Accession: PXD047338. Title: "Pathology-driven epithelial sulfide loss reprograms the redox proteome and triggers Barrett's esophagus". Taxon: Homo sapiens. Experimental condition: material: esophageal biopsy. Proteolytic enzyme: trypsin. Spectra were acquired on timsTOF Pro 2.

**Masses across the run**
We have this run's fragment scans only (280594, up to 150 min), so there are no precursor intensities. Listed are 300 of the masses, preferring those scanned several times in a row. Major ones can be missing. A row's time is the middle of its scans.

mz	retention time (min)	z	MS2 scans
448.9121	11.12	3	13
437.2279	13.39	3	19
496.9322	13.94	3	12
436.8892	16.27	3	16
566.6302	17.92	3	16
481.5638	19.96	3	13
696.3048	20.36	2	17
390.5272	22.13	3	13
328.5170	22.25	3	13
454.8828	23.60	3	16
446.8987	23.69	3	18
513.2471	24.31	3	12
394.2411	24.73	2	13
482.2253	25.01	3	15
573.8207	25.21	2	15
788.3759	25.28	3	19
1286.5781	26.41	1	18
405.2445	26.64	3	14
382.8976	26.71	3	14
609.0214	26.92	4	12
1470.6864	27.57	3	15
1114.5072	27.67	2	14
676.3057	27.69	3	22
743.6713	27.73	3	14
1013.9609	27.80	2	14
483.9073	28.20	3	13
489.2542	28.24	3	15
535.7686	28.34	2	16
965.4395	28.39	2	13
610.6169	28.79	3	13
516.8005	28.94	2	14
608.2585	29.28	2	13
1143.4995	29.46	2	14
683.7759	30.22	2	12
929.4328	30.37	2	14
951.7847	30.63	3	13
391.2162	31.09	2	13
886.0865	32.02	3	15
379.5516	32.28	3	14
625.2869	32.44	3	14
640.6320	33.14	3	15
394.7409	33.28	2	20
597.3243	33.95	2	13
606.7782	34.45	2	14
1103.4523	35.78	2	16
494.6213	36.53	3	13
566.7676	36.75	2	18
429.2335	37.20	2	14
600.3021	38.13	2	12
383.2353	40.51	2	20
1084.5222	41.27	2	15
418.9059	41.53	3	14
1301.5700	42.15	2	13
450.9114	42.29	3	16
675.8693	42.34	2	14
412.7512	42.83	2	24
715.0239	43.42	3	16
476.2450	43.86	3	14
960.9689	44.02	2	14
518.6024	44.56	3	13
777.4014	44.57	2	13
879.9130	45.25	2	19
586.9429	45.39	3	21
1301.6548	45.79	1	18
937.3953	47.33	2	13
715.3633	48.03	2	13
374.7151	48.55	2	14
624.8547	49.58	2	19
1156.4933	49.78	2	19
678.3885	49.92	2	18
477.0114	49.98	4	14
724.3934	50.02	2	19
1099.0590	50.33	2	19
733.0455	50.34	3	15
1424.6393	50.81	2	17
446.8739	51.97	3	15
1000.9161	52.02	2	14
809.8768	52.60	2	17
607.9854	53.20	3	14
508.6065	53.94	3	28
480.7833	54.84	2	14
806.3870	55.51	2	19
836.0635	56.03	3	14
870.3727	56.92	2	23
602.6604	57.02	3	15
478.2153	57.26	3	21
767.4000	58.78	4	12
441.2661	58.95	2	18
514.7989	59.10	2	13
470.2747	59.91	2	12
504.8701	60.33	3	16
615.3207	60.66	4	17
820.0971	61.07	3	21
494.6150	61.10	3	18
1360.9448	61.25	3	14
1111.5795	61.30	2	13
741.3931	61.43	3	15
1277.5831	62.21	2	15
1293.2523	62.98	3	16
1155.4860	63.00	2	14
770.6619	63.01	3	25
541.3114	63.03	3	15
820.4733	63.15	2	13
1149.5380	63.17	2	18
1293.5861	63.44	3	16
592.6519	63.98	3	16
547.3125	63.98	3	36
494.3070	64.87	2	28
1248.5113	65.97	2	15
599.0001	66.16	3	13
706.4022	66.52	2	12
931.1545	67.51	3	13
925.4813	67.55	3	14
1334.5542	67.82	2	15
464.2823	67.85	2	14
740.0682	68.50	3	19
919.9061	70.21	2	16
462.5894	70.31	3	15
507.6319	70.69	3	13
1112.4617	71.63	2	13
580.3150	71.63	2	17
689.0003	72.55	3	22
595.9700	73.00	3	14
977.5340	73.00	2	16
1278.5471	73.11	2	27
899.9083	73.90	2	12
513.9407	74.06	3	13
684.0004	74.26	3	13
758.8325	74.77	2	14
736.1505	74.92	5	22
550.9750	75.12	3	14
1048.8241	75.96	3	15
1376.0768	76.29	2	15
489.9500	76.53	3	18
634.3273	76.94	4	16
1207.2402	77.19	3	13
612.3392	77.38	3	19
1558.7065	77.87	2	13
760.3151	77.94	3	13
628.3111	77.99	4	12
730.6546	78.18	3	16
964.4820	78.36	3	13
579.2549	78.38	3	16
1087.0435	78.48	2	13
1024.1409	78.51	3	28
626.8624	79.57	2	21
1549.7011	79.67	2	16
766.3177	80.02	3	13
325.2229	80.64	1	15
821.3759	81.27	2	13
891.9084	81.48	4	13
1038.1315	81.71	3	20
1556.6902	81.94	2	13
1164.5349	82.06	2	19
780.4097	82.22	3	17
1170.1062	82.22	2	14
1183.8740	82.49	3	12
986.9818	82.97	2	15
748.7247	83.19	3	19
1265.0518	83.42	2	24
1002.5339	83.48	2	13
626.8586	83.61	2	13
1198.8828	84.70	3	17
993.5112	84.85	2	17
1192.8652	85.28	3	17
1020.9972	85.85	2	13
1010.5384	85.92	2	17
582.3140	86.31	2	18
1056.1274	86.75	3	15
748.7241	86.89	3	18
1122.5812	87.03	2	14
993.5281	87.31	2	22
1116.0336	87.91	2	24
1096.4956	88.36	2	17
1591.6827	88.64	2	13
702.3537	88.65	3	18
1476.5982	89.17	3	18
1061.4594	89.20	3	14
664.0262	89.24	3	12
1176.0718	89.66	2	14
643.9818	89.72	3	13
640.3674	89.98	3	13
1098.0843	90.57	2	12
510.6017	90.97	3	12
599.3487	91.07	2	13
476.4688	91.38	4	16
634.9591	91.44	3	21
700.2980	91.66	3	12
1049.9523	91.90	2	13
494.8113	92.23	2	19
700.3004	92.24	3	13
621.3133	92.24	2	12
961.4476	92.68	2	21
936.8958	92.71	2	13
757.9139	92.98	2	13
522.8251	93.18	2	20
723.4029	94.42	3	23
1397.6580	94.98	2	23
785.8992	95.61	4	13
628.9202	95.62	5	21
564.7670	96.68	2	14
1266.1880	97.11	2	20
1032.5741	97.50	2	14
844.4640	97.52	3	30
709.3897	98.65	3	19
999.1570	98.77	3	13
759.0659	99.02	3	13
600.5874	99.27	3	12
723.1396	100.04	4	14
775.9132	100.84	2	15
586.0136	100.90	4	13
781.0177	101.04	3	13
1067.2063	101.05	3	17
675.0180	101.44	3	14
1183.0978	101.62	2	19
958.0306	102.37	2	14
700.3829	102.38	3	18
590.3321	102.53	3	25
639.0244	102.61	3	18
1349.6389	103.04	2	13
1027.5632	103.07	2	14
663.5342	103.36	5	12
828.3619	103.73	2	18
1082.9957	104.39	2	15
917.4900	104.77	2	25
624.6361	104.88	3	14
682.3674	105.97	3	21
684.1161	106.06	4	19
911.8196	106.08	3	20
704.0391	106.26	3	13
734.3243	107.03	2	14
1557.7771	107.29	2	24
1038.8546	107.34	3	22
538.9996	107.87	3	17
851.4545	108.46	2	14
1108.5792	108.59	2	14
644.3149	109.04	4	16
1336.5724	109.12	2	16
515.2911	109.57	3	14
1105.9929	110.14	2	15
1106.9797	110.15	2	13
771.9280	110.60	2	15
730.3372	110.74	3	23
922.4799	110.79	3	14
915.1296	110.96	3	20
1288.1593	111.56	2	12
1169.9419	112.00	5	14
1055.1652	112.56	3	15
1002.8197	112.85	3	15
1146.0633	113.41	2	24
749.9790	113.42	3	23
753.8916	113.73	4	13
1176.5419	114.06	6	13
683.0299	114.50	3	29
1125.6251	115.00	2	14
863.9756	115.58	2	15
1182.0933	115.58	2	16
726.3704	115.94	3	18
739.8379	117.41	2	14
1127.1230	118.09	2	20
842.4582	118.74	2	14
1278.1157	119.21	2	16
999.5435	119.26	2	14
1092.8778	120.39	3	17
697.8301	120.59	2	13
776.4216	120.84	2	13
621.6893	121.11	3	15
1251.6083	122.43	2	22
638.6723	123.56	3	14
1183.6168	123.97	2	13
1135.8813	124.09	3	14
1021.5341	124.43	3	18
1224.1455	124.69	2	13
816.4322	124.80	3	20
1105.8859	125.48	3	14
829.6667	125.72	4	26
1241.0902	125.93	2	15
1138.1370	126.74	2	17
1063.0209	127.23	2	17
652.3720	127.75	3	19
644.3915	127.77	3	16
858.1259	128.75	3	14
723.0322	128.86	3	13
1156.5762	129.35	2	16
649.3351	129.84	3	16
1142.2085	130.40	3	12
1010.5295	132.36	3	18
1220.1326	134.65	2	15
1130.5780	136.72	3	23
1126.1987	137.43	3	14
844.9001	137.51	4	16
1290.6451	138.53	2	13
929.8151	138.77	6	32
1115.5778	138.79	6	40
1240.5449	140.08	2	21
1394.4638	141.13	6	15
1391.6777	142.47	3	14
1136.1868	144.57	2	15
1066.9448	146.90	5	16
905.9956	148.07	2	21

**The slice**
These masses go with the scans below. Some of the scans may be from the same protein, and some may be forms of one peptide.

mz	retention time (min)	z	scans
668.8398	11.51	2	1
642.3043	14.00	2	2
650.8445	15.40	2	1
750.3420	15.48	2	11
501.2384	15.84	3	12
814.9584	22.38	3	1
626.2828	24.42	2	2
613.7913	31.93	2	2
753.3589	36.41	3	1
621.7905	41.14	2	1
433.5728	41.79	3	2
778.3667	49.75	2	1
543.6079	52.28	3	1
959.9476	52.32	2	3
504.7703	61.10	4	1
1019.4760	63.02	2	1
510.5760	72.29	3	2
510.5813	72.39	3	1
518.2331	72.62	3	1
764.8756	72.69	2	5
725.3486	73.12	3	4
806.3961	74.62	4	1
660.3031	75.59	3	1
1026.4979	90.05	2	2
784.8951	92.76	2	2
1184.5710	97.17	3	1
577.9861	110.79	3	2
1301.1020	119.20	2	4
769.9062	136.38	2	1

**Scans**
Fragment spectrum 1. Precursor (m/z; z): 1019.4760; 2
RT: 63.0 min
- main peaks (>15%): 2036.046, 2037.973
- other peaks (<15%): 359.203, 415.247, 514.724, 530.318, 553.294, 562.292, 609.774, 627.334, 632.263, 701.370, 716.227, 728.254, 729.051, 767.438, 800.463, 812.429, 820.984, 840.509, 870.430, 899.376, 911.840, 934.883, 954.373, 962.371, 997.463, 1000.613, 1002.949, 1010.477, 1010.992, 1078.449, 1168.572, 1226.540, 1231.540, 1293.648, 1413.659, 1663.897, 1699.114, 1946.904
Peak assignments: 701.370: y7, 1226.540: y12, 812.429: b9, 1010.477: p-H2O 2+, 1010.992: p-NH3 2+, 2037.973: p
Interpretation: GQVGGQVSVEVDSAPGTDLAK with an aluminium ion in place of three protons (+23.958 Da); the site is not settled - outside chance
Protein: Keratin, type I cytoskeletal 19 (KRT19, P08727) (or a close relative), if the peptide is right

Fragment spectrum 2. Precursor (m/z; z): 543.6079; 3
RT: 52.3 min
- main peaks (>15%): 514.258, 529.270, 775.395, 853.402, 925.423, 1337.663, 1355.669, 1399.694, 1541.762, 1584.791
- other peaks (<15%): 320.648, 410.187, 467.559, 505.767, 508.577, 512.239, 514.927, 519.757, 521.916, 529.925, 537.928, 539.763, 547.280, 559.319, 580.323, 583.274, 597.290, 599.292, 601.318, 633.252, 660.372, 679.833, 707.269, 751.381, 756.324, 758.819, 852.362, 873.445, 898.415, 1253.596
Peak assignments: 547.280: y6, 660.372: y7 +I, 898.415: y9 +VD(+23.96), 1399.694: y13, 1253.596: b12, 529.270: y6-H2O, 537.928: p-NH3 3+
Interpretation: TKPYIQVDIGGGQTK and an aluminium ion in place of three protons (+23.958 Da), position not fixed by the fragments - uncertain
Protein: Endoplasmic reticulum chaperone BiP (HSPA5, P11021), if the peptide is right

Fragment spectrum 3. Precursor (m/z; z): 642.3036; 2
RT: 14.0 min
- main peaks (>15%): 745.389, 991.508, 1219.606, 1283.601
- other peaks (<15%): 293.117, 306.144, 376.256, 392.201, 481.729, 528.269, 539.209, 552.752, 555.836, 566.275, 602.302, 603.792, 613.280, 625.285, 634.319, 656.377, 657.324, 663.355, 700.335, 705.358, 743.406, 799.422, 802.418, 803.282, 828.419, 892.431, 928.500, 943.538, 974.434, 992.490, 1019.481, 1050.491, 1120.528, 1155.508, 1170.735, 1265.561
Peak assignments: 745.389: y6, 892.431: y7 +M(+15.99), 991.508: y8 +V, 1120.528: y9 +E, 293.117: b2 +YE, 539.209: b4 +VM(+15.99), 657.324: y5-NH3, 1283.601: p
Interpretation: YEVM(+15.99)AEQNRK - favoured
Protein: Keratin, type I cytoskeletal 19 (KRT19, P08727) (or a close relative), if the peptide is right

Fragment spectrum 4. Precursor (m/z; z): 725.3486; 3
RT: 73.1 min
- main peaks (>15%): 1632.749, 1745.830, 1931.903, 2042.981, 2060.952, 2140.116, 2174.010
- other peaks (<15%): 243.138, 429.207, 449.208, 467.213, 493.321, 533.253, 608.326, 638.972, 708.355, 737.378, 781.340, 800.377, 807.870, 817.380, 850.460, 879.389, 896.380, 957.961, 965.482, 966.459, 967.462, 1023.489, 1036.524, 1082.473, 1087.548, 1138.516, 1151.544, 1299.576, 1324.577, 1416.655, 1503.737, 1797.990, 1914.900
Peak assignments: 493.321: y4, 737.378: y6 +ED, 850.460: y7 +I, 965.482: y8 +D, 1036.524: y9 +A, 1151.544: y10 +D, 1416.655: y12 +HQ, 1503.737: y13 +S, 1632.749: y14 +E, 1745.830: y15 +L, 1931.903: y16 +W, 966.459: y16 2+, 2060.952: y17 +E, 243.138: b2 +IE, 429.207: b3 +W, 1023.489: b8, 1138.516: b9 +D, 1324.577: b11 +AD, 807.870: y14-H2O 2+, 1914.900: y16-NH3, 957.961: y16-NH3 2+, 2042.981: y17-H2O
Interpretation: IEWLESHQDADIEDFKAK - secure
Protein: Endoplasmic reticulum chaperone BiP (HSPA5, P11021)

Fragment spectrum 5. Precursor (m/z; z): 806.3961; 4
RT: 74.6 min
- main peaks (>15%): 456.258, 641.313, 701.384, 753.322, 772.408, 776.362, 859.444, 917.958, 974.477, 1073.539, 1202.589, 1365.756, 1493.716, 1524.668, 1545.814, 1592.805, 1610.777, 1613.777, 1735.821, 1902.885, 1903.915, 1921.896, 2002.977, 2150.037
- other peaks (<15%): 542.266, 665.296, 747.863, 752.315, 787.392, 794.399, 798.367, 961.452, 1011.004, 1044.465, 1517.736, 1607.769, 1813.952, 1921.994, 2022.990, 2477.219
Peak assignments: 701.384: y7, 772.408: y8 +A, 859.444: y9 +S, 974.477: y10 +D, 1073.539: y11 +V, 1202.589: y12 +E, 752.315: b6, 1493.716: b13, 1607.769: b15 +GG, 1735.821: b16 +Q, 917.958: b17 2+ +V, 1921.896: b18 +S, 961.452: b18 2+, 641.313: b18 3+, 1011.004: b19 2+ +V, 2150.037: b20 +E, 1903.915: b18-H2O, 2002.977: b19-H2O
Interpretation: NHEEEISTLRGQVGGQVSVEVDSAPGTDLAK - probable
Protein: Keratin, type I cytoskeletal 19 (KRT19, P08727) (or a close relative)

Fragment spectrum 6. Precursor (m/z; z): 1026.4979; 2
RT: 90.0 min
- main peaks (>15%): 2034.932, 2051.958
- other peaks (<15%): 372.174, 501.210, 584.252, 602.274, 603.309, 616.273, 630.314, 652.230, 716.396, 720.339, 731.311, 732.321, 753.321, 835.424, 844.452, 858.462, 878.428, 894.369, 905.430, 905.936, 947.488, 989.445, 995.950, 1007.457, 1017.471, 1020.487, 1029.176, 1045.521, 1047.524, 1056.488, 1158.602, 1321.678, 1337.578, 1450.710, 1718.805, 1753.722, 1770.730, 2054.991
Peak assignments: 603.309: y5, 716.396: y6 +L, 844.452: y7 +Q, 1045.521: y9 +NS, 1158.602: y10 +L, 1321.678: y11 +Y, 1450.710: y12 +E, 905.430: y15 2+ +EET, 372.174: b3 +LEE, 501.210: b4 +E, 602.274: b5 +T, 731.311: b6 +E, 894.369: b7 +Y, 1007.457: b8 +L, 584.252: b5-H2O, 989.445: b8-H2O, 1017.471: p-H2O 2+
Interpretation: LEEETEYLNSQLEDAIR - secure
Protein: Protein bicaudal D homolog 2 (BICD2, Q8TD16)

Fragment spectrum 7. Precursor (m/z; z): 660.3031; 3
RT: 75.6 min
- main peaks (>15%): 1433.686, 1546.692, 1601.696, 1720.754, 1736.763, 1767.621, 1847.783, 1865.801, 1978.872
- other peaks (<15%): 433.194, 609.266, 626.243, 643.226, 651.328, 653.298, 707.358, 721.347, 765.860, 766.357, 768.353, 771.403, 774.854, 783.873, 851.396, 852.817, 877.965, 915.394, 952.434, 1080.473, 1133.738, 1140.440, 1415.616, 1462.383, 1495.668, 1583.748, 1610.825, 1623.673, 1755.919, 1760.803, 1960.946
Peak assignments: 651.328: y5, 766.357: y6 +D, 952.434: y8 +DA, 1080.473: y9 +Q, 609.266: y10 2+ +H, 1546.692: y13 +LES, 1736.763: y14 +W(+3.99), 1865.801: y15 +E, 1415.616: y12-H2O, 1847.783: y15-H2O
Interpretation: IEW(+3.99)LESHQDADIEDFK - probable
Protein: Endoplasmic reticulum chaperone BiP (HSPA5, P11021)

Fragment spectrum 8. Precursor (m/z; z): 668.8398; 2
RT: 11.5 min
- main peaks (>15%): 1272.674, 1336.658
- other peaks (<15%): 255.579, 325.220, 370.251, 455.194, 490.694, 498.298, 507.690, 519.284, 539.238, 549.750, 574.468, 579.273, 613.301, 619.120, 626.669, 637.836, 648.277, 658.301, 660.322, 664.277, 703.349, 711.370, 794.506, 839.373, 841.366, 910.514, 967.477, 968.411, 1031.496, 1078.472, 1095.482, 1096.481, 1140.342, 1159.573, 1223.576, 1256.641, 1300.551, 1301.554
Peak assignments: 839.373: y6, 1095.482: y8 +QQ, 1223.576: y9 +K, 498.298: b4, 539.238: y8-H2O 2+, 1159.573: y9-CH4SO, 660.322: p-NH3 2+, 1336.658: p
Interpretation: LKQQLM(+15.99)QM(+15.99)ER - probable
Protein: Protein bicaudal D homolog 2 (BICD2, Q8TD16)

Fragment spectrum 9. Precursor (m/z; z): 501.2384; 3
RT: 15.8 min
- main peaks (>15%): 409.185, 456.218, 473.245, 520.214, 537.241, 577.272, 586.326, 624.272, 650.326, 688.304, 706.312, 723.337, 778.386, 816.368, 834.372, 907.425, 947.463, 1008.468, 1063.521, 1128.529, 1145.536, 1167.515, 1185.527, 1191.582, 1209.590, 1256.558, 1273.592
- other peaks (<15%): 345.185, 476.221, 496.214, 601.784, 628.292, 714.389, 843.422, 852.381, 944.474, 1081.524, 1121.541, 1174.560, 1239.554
Peak assignments: 409.185: y3 +M(+15.99)SR, 537.241: y4 +Q, 650.326: y5 +L, 778.386: y6 +Q, 907.425: y7 +E, 1008.468: y8 +T, 1145.536: y9 +H, 601.784: y10 2+ +G, 1273.592: y11 +A, 852.381: b8, 345.185: y3-CH4SO, 473.245: y4-CH4SO, 520.214: y4-NH3, 586.326: y5-CH4SO, 714.389: y6-CH4SO, 944.474: y8-CH4SO, 1185.527: y10-NH3, 1209.590: y11-CH4SO, 1256.558: y11-NH3, 628.292: y11-H2O 2+, 476.221: b5-H2O, 577.272: b6-H2O, 706.312: b7-H2O, 834.372: b8-H2O, 947.463: b9-H2O, 496.214: internal HTEQ
Interpretation: EVAGHTEQLQM(+15.99)SR - secure
Protein: Keratin, type I cytoskeletal 19 (KRT19, P08727) (or a close relative)

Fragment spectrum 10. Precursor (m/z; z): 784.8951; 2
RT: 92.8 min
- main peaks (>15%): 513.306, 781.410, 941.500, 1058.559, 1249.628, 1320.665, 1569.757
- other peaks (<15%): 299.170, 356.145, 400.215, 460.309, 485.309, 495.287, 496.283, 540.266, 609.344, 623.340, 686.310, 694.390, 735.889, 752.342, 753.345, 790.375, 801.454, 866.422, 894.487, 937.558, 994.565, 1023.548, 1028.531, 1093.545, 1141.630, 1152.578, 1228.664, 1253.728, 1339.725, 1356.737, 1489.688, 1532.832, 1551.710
Peak assignments: 460.309: y4, 623.340: y5 +M(+31.99), 781.410: y7 +SA, 894.487: y8 +I, 1152.578: y10 +EE, 1249.628: y11 +P, 1320.665: y12 +A, 356.145: internal PEE
Interpretation: TFAPEEISAM(+31.99)VLTK - probable
Protein: Endoplasmic reticulum chaperone BiP (HSPA5, P11021)

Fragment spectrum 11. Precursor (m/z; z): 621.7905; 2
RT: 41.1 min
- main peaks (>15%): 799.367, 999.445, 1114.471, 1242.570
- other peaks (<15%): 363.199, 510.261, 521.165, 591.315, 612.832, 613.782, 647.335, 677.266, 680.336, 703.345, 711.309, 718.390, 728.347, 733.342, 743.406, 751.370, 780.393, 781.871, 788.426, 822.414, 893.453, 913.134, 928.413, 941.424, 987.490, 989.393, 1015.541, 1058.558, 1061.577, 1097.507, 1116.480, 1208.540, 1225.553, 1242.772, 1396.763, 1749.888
Peak assignments: 363.199: y3 +TSR, 510.261: y4 +F, 728.347: y5 +W(+31.99), 799.367: y6 +A, 928.413: y7 +E, 999.445: y8 +A, 1114.471: y9 +D, 711.309: y5-NH3, 1242.570: p
Interpretation: KDAEAW(+31.99)FTSR - probable
Protein: Keratin, type I cytoskeletal 19 (KRT19, P08727) (or a close relative)

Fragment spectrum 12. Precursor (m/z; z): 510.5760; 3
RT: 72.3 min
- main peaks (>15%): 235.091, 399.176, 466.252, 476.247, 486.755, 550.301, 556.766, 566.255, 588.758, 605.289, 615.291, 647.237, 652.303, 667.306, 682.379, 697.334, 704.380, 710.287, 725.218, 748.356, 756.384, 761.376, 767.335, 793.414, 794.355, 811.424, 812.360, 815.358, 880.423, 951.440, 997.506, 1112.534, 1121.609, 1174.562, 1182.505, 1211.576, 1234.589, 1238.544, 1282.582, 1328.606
Peak assignments: 550.301: y4, 697.334: y5 +M(+15.99), 812.360: y6 +N(+0.98), 476.247: b4, 605.289: b5 +E, 794.355: y6-H2O
Interpretation: AKFEELN(+0.98)M(+15.99)DLFR - favoured
Protein: Endoplasmic reticulum chaperone BiP (HSPA5, P11021), if the peptide is right

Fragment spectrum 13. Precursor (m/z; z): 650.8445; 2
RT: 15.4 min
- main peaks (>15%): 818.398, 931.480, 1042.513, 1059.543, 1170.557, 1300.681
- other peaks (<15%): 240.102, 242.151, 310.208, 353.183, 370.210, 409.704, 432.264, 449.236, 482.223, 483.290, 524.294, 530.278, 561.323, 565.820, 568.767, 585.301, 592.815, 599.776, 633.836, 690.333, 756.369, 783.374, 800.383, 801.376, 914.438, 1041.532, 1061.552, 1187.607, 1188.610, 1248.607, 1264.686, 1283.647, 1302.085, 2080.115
Peak assignments: 432.264: y3 +KER, 690.333: y5 +EE, 818.398: y6 +Q, 409.704: y6 2+, 931.480: y7 +L, 1059.543: y8 +Q, 530.278: y8 2+, 1187.607: y9 +Q, 242.151: b2 +LQ, 370.210: b3 +Q, 483.290: b4 +L, 800.383: y6-H2O, 801.376: y6-NH3, 1041.532: y8-H2O, 1042.513: y8-NH3, 1170.557: y9-NH3, 585.301: y9-H2O 2+, 353.183: b3-NH3, 1300.681: p
Interpretation: LQQLQEEKER - secure
Protein: Differentially expressed in FDCP 6 homolog (DEF6, Q9H4E7)

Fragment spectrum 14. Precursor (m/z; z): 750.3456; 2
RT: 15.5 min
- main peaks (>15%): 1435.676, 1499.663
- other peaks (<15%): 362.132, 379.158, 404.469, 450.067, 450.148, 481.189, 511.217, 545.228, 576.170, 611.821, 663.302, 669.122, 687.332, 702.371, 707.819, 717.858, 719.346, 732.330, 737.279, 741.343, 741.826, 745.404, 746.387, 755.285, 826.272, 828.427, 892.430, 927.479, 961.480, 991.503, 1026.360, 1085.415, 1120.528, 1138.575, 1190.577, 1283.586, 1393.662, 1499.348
Peak assignments: 745.404: y6, 892.430: y7 +M(+15.99), 991.503: y8 +V, 1120.528: y9 +E, 1283.586: y10 +Y, 379.158: b3 +SQY, 828.427: y7-CH4SO, 1393.662: y11-H2O, 362.132: b3-NH3, 737.279: b6-NH3, 741.343: p-NH3 2+
Interpretation: SQYEVM(+15.99)AEQNRK at M+1 - favoured; else SQ(+0.98)YEVM(+15.99)AEQNRK - outside chance
Either deamidation, or the instrument picked a heavier isotope.
Protein: Keratin, type I cytoskeletal 19 (KRT19, P08727) (or a close relative), if the peptide is right

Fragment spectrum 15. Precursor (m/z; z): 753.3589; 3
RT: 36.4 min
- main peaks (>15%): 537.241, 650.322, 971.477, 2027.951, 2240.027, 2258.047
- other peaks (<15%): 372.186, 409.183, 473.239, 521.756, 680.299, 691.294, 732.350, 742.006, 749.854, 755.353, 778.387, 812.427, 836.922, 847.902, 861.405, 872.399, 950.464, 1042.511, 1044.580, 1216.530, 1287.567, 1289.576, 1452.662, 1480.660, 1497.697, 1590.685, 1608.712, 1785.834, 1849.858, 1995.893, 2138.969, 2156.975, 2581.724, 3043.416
Compared with scan 9, the neutral mass is about 756.36 Da heavier. The peaks in common include that scan's y3, y4, y5 and y6.
Peak assignments: 409.183: y3 +M(+15.99)SR, 537.241: y4 +Q, 650.322: y5 +L, 778.387: y6 +Q, 1785.834: y15, 2027.951: y17 +EL, 372.186: b6 2+, 872.399: b7 +E, 971.477: b8 +V, 1042.511: b9 +A, 521.756: b9 2+, 861.405: b15 2+, 1849.858: b16 +Q, 1497.697: y13-H2O, 749.854: y13-NH3 2+, 2138.969: y18-H2O, 732.350: b13-NH3 2+
Interpretation: TEELNREVAGHTE(+14.02)QLQM(+15.99)SR - probable
Protein: Keratin, type I cytoskeletal 19 (KRT19, P08727) (or a close relative)

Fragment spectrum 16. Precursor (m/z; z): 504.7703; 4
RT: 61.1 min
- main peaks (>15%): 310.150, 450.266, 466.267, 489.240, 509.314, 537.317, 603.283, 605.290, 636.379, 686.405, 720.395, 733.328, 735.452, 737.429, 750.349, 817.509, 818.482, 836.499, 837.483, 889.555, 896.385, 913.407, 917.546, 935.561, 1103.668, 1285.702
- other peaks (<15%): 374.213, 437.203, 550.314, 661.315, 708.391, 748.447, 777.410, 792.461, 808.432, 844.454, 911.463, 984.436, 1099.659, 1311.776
Peak assignments: 374.213: y3 +AQR, 489.240: y4 +D, 603.283: y5 +N, 750.349: y6 +F, 913.407: y7 +Y, 984.436: y8 +A, 537.317: b5, 636.379: b6 +V, 735.452: b7 +V, 836.499: b8 +T, 935.561: b9 +V, 1103.668: b11 +PA, 733.328: y6-NH3, 896.385: y7-NH3, 818.482: b8-H2O, 917.546: b9-H2O, 509.314: a5, 310.150: internal THA
Interpretation: KVTHAVVTVPAYFNDAQR - secure
Protein: Endoplasmic reticulum chaperone BiP (HSPA5, P11021)

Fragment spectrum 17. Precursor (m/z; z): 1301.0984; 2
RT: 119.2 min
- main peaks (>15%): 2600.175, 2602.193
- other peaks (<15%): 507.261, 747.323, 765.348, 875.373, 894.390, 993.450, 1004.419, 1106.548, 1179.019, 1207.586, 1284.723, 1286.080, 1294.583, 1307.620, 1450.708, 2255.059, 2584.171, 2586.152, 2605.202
Peak assignments: 507.261: y4, 765.348: y6 +EE, 894.390: y7 +E, 993.450: y8 +V, 1106.548: y9 +L, 1207.586: y10 +T, 1450.708: y13 +GVS, 747.323: b6, 875.373: b7 +Q, 1004.419: b8 +E, 1179.019: y20-H2O 2+
Interpretation: LLEEM(+15.99)DQEFGVSTLVEEEFGQR - probable
Protein: U4/U6.U5 tri-snRNP-associated protein 1 (SART1, O43290)

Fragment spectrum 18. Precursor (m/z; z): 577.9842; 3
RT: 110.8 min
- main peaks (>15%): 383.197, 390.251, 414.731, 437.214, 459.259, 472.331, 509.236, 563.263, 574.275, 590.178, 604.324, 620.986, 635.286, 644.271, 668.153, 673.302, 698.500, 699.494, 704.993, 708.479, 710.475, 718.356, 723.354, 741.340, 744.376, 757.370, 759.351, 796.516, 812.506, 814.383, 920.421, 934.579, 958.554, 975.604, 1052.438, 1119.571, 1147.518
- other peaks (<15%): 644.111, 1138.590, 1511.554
Peak assignments: 472.331: y4, 698.500: y6 +LI, 975.604: y8 +YN, 383.197: b3 +REP, 644.271: b5 +M(+15.99)N, 757.370: b6 +I, 920.421: b7 +Y, 574.275: b9 2+ +NL, 958.554: y8-NH3, 509.236: b8-NH3 2+, 635.286: internal PM(+15.99)NIY
Interpretation: REPM(+15.99)NIYNLIAIIR - secure
Protein: Protein bicaudal D homolog 2 (BICD2, Q8TD16)

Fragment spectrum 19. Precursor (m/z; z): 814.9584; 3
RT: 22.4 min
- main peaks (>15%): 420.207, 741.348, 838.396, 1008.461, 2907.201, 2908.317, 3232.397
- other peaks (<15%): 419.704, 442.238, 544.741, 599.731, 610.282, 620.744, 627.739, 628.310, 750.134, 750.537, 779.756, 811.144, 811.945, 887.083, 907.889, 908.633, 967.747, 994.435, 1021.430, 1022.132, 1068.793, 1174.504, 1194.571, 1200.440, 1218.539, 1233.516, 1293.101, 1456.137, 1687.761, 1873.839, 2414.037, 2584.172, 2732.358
Peak assignments: none
Interpretation: none found

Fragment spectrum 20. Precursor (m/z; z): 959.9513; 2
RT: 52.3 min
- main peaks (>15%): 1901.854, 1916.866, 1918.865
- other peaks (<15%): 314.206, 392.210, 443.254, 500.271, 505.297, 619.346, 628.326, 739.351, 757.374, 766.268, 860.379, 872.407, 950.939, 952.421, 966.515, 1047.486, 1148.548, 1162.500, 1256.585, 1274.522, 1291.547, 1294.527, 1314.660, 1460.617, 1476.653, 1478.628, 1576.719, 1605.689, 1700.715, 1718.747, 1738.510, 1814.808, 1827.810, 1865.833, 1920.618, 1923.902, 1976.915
Peak assignments: none
Interpretation: not identified

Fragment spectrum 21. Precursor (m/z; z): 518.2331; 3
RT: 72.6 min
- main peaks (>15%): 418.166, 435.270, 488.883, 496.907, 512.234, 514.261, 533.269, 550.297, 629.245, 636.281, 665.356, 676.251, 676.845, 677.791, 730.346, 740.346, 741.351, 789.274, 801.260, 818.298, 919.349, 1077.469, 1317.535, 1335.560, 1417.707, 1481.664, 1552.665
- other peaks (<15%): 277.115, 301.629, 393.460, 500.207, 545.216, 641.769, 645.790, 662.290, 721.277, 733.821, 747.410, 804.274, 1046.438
Peak assignments: none
Interpretation: no reliable match

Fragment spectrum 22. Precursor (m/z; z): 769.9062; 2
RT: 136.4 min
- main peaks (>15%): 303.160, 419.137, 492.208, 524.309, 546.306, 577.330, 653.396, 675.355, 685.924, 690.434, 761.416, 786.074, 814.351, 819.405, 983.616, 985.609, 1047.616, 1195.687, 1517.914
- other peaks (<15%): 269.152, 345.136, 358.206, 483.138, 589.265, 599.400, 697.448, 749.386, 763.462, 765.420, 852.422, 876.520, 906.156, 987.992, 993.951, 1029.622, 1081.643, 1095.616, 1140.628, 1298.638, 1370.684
Peak assignments: 577.330: y5, 690.434: y6 +L, 1047.616: y9 +PLF, 524.309: y9 2+, 345.136: b3 +TDQ, 492.208: b4 +F, 589.265: b5 +P, 983.616: y9-CH4SO, 761.416: p-NH3 2+, 358.206: internal FPL
Interpretation: TDQFPLFLIIM(+15.99)GK - probable
Protein: FAS-associated factor 1 (FAF1, Q9UNN5)

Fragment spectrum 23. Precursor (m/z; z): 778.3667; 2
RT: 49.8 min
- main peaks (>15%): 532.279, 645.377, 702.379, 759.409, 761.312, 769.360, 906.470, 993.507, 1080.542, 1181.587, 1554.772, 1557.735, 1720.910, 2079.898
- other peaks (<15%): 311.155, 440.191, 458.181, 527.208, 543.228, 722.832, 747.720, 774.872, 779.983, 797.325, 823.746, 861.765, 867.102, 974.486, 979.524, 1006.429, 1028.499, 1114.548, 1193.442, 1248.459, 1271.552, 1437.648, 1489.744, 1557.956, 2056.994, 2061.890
Peak assignments: 532.279: y6, 645.377: y7 +L, 702.379: y8 +G, 759.409: y9 +G, 906.470: y10 +F, 993.507: y11 +S, 1080.542: y12 +S, 1181.587: y13 +T, 797.325: b8, 458.181: b5-H2O, 1006.429: b11-H2O, 769.360: p-H2O 2+
Interpretation: Q(+0.98)SSATSSFGGLGGGSVR - probable
Protein: Keratin, type I cytoskeletal 19 (KRT19, P08727) (or a close relative)

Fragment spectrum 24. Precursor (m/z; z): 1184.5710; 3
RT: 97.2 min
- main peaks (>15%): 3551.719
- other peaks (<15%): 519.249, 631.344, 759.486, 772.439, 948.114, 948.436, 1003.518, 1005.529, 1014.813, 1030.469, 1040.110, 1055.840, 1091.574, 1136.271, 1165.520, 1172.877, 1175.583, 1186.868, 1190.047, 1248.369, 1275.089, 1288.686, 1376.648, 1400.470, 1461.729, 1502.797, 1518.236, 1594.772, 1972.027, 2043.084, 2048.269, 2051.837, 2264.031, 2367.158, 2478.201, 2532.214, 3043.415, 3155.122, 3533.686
Peak assignments: 631.344: y6, 1003.518: y10, 1175.583: y12 +TA, 1288.686: y13 +L, 1518.236: y32 2+, 2264.031: b25, 2478.201: b27 +LT, 2532.214: b28-NH3, 3551.719: p
Interpretation: GVSVSSARFVSSSSSGAYGGGYGGVLTASDGLLAGNEK - uncertain
Protein: Keratin, type I cytoskeletal 19 (KRT19, P08727) (or a close relative), if the peptide is right

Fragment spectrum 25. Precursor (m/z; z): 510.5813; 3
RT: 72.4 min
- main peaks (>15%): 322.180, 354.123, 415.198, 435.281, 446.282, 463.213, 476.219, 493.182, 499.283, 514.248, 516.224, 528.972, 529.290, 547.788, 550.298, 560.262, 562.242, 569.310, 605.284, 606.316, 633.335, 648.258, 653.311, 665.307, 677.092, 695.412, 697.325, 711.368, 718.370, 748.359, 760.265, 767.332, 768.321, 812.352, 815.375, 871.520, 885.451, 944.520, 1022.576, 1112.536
Peak assignments: 322.180: y2 +FR, 550.298: y4 +DL, 697.325: y5 +M(+15.99), 812.352: y6 +N(+0.98), 605.284: b5, 718.370: b6 +L, 748.359: y6-CH4SO, 815.375: b7-H2O
Interpretation: AKFEELN(+0.98)M(+15.99)DLFR - favoured
Protein: Endoplasmic reticulum chaperone BiP (HSPA5, P11021), if the peptide is right

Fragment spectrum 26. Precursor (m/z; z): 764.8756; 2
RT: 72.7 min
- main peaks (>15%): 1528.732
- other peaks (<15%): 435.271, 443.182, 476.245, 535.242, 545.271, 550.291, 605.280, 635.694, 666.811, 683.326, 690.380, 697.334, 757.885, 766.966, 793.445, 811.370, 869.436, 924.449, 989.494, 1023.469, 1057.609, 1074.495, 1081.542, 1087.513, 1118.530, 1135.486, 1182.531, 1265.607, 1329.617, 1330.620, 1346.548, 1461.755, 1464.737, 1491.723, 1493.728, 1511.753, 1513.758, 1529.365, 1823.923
Peak assignments: 435.271: y3 +LFR, 550.291: y4 +D, 697.334: y5 +M(+15.99), 811.370: y6 +N, 924.449: y7 +L, 1182.531: y9 +EE, 1329.617: y10 +F, 476.245: b4, 605.280: b5 +E, 989.494: y8-CH4SO, 1118.530: y9-CH4SO, 1265.607: y10-CH4SO, 1528.732: p, 1330.620: y10 isotope
Interpretation: AKFEELNM(+15.99)DLFR - probable
Protein: Endoplasmic reticulum chaperone BiP (HSPA5, P11021)

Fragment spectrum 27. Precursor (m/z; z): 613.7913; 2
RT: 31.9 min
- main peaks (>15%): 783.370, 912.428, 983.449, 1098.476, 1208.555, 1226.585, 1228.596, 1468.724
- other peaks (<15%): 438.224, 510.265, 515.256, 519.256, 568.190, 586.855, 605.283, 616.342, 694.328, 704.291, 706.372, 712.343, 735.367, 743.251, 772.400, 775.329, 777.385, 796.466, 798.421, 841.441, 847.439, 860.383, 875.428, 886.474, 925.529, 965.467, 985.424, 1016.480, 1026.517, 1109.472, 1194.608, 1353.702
Against scan 11, the neutral mass is about 16.00 Da lighter. Recurring here: that scan's y4. Shifted by that mass: scan 11's y5 to 712.343, y6 to 783.370, y7 to 912.428, y8 to 983.449, y9 to 1098.476.
Peak assignments: 510.265: y4, 712.343: y5 +W(+15.99), 783.370: y6 +A, 912.428: y7 +E, 983.449: y8 +A, 1098.476: y9 +D, 515.256: b5, 694.328: y5-H2O, 605.283: p-NH3 2+
Interpretation: KDAEAW(+15.99)FTSR - probable
Protein: Keratin, type I cytoskeletal 19 (KRT19, P08727) (or a close relative)

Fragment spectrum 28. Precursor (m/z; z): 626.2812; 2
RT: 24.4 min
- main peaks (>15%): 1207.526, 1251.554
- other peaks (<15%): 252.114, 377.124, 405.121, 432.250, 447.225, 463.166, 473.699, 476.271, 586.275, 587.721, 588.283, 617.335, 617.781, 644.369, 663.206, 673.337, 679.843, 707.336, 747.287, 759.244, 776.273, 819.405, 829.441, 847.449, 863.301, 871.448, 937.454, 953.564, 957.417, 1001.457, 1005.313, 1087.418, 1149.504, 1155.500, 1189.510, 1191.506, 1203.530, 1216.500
Peak assignments: 847.449: y7, 252.114: b2 +NH, 663.206: b5 +E(+23.96)EE, 776.273: b6 +I, 863.301: b7 +S, 829.441: y7-H2O, 759.244: b6-NH3, 1251.554: p
Interpretation: NHEEEISTLR + an aluminium ion in place of three protons (+23.958 Da) (site open) - uncertain
Protein: Keratin, type I cytoskeletal 19 (KRT19, P08727) (or a close relative), if the peptide is right

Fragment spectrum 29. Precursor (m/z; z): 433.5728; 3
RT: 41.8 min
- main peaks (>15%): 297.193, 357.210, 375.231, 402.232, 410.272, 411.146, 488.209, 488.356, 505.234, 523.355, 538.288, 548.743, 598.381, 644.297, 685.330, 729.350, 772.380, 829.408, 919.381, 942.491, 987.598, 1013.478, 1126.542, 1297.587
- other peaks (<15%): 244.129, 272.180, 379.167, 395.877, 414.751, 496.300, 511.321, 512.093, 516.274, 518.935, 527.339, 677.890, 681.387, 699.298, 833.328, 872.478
Peak assignments: 505.234: y4, 829.408: y8, 942.491: y9 +L, 244.129: b2 +DK, 357.210: b3 +I, 681.387: b7, 488.209: y4-NH3
Interpretation: DKILGAT(-18.01)IENSR - probable
Protein: Keratin, type I cytoskeletal 19 (KRT19, P08727) (or a close relative)

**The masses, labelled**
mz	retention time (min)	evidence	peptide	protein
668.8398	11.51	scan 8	LKQQLM(+15.99)QM(+15.99)ER	BICD2
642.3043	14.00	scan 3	YEVM(+15.99)AEQNRK (uncertain)	KRT19 (or a close relative), if the peptide is right
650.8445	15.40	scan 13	LQQLQEEKER	DEF6
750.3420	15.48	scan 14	SQYEVM(+15.99)AEQNRK at M+1 (uncertain)	KRT19 (or a close relative), if the peptide is right
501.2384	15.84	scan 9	EVAGHTEQLQM(+15.99)SR	KRT19 (or a close relative)
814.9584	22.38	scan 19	unknown	-
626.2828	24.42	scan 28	NHEEEISTLR + an aluminium ion in place of three protons (+23.958 Da) (site open) (only a guess)	KRT19 (or a close relative), if the peptide is right
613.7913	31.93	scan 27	KDAEAW(+15.99)FTSR	KRT19 (or a close relative)
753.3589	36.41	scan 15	TEELNREVAGHTE(+14.02)QLQM(+15.99)SR	KRT19 (or a close relative)
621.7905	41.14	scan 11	KDAEAW(+31.99)FTSR	KRT19 (or a close relative)
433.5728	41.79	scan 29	DKILGAT(-18.01)IENSR	KRT19 (or a close relative)
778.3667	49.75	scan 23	Q(+0.98)SSATSSFGGLGGGSVR	KRT19 (or a close relative)
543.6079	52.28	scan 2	TKPYIQVDIGGGQTK with an aluminium ion in place of three protons (+23.958 Da) (unlocalised) (only a guess)	HSPA5, if the peptide is right
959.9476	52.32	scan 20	unknown	-
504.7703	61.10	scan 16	KVTHAVVTVPAYFNDAQR	HSPA5
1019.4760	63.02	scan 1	GQVGGQVSVEVDSAPGTDLAK plus an aluminium ion in place of three protons (+23.958 Da), site not determined (only a guess)	KRT19 (or a close relative), if the peptide is right
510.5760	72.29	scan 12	AKFEELN(+0.98)M(+15.99)DLFR (uncertain)	HSPA5, if the peptide is right
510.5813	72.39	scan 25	AKFEELN(+0.98)M(+15.99)DLFR (uncertain)	HSPA5, if the peptide is right
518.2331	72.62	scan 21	unknown	-
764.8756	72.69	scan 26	AKFEELNM(+15.99)DLFR	HSPA5
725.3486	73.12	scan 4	IEWLESHQDADIEDFKAK	HSPA5
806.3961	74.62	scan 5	NHEEEISTLRGQVGGQVSVEVDSAPGTDLAK	KRT19 (or a close relative)
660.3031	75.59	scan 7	IEW(+3.99)LESHQDADIEDFK	HSPA5
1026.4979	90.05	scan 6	LEEETEYLNSQLEDAIR	BICD2
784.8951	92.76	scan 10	TFAPEEISAM(+31.99)VLTK	HSPA5
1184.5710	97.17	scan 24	GVSVSSARFVSSSSSGAYGGGYGGVLTASDGLLAGNEK (uncertain)	KRT19 (or a close relative), if the peptide is right
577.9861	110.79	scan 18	REPM(+15.99)NIYNLIAIIR	BICD2
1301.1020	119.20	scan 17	LLEEM(+15.99)DQEFGVSTLVEEEFGQR	SART1
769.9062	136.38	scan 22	TDQFPLFLIIM(+15.99)GK	FAF1

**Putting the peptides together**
- Scans 4, 7, 10, 16 and 26: 5 peptides of Endoplasmic reticulum chaperone BiP (HSPA5, P11021). These scans cover residues 139-152, 164-181, 325-336 and 602-619 of its 654 residues. Scans 2, 12 and 25 may belong here too.
- Scans 5, 9, 11, 15, 23, 27 and 29: 6 peptides of Keratin, type I cytoskeletal 19 (KRT19, P08727). These scans cover residues 8-24, 139-150, 217-247 and 265-293 of its 400 residues. Scans 1, 3, 14, 24 and 28 may belong here too.
- Scans 6, 8 and 18: 3 peptides of Protein bicaudal D homolog 2 (BICD2, Q8TD16). These scans cover residues 215-231, 348-357 and 622-635 of its 824 residues.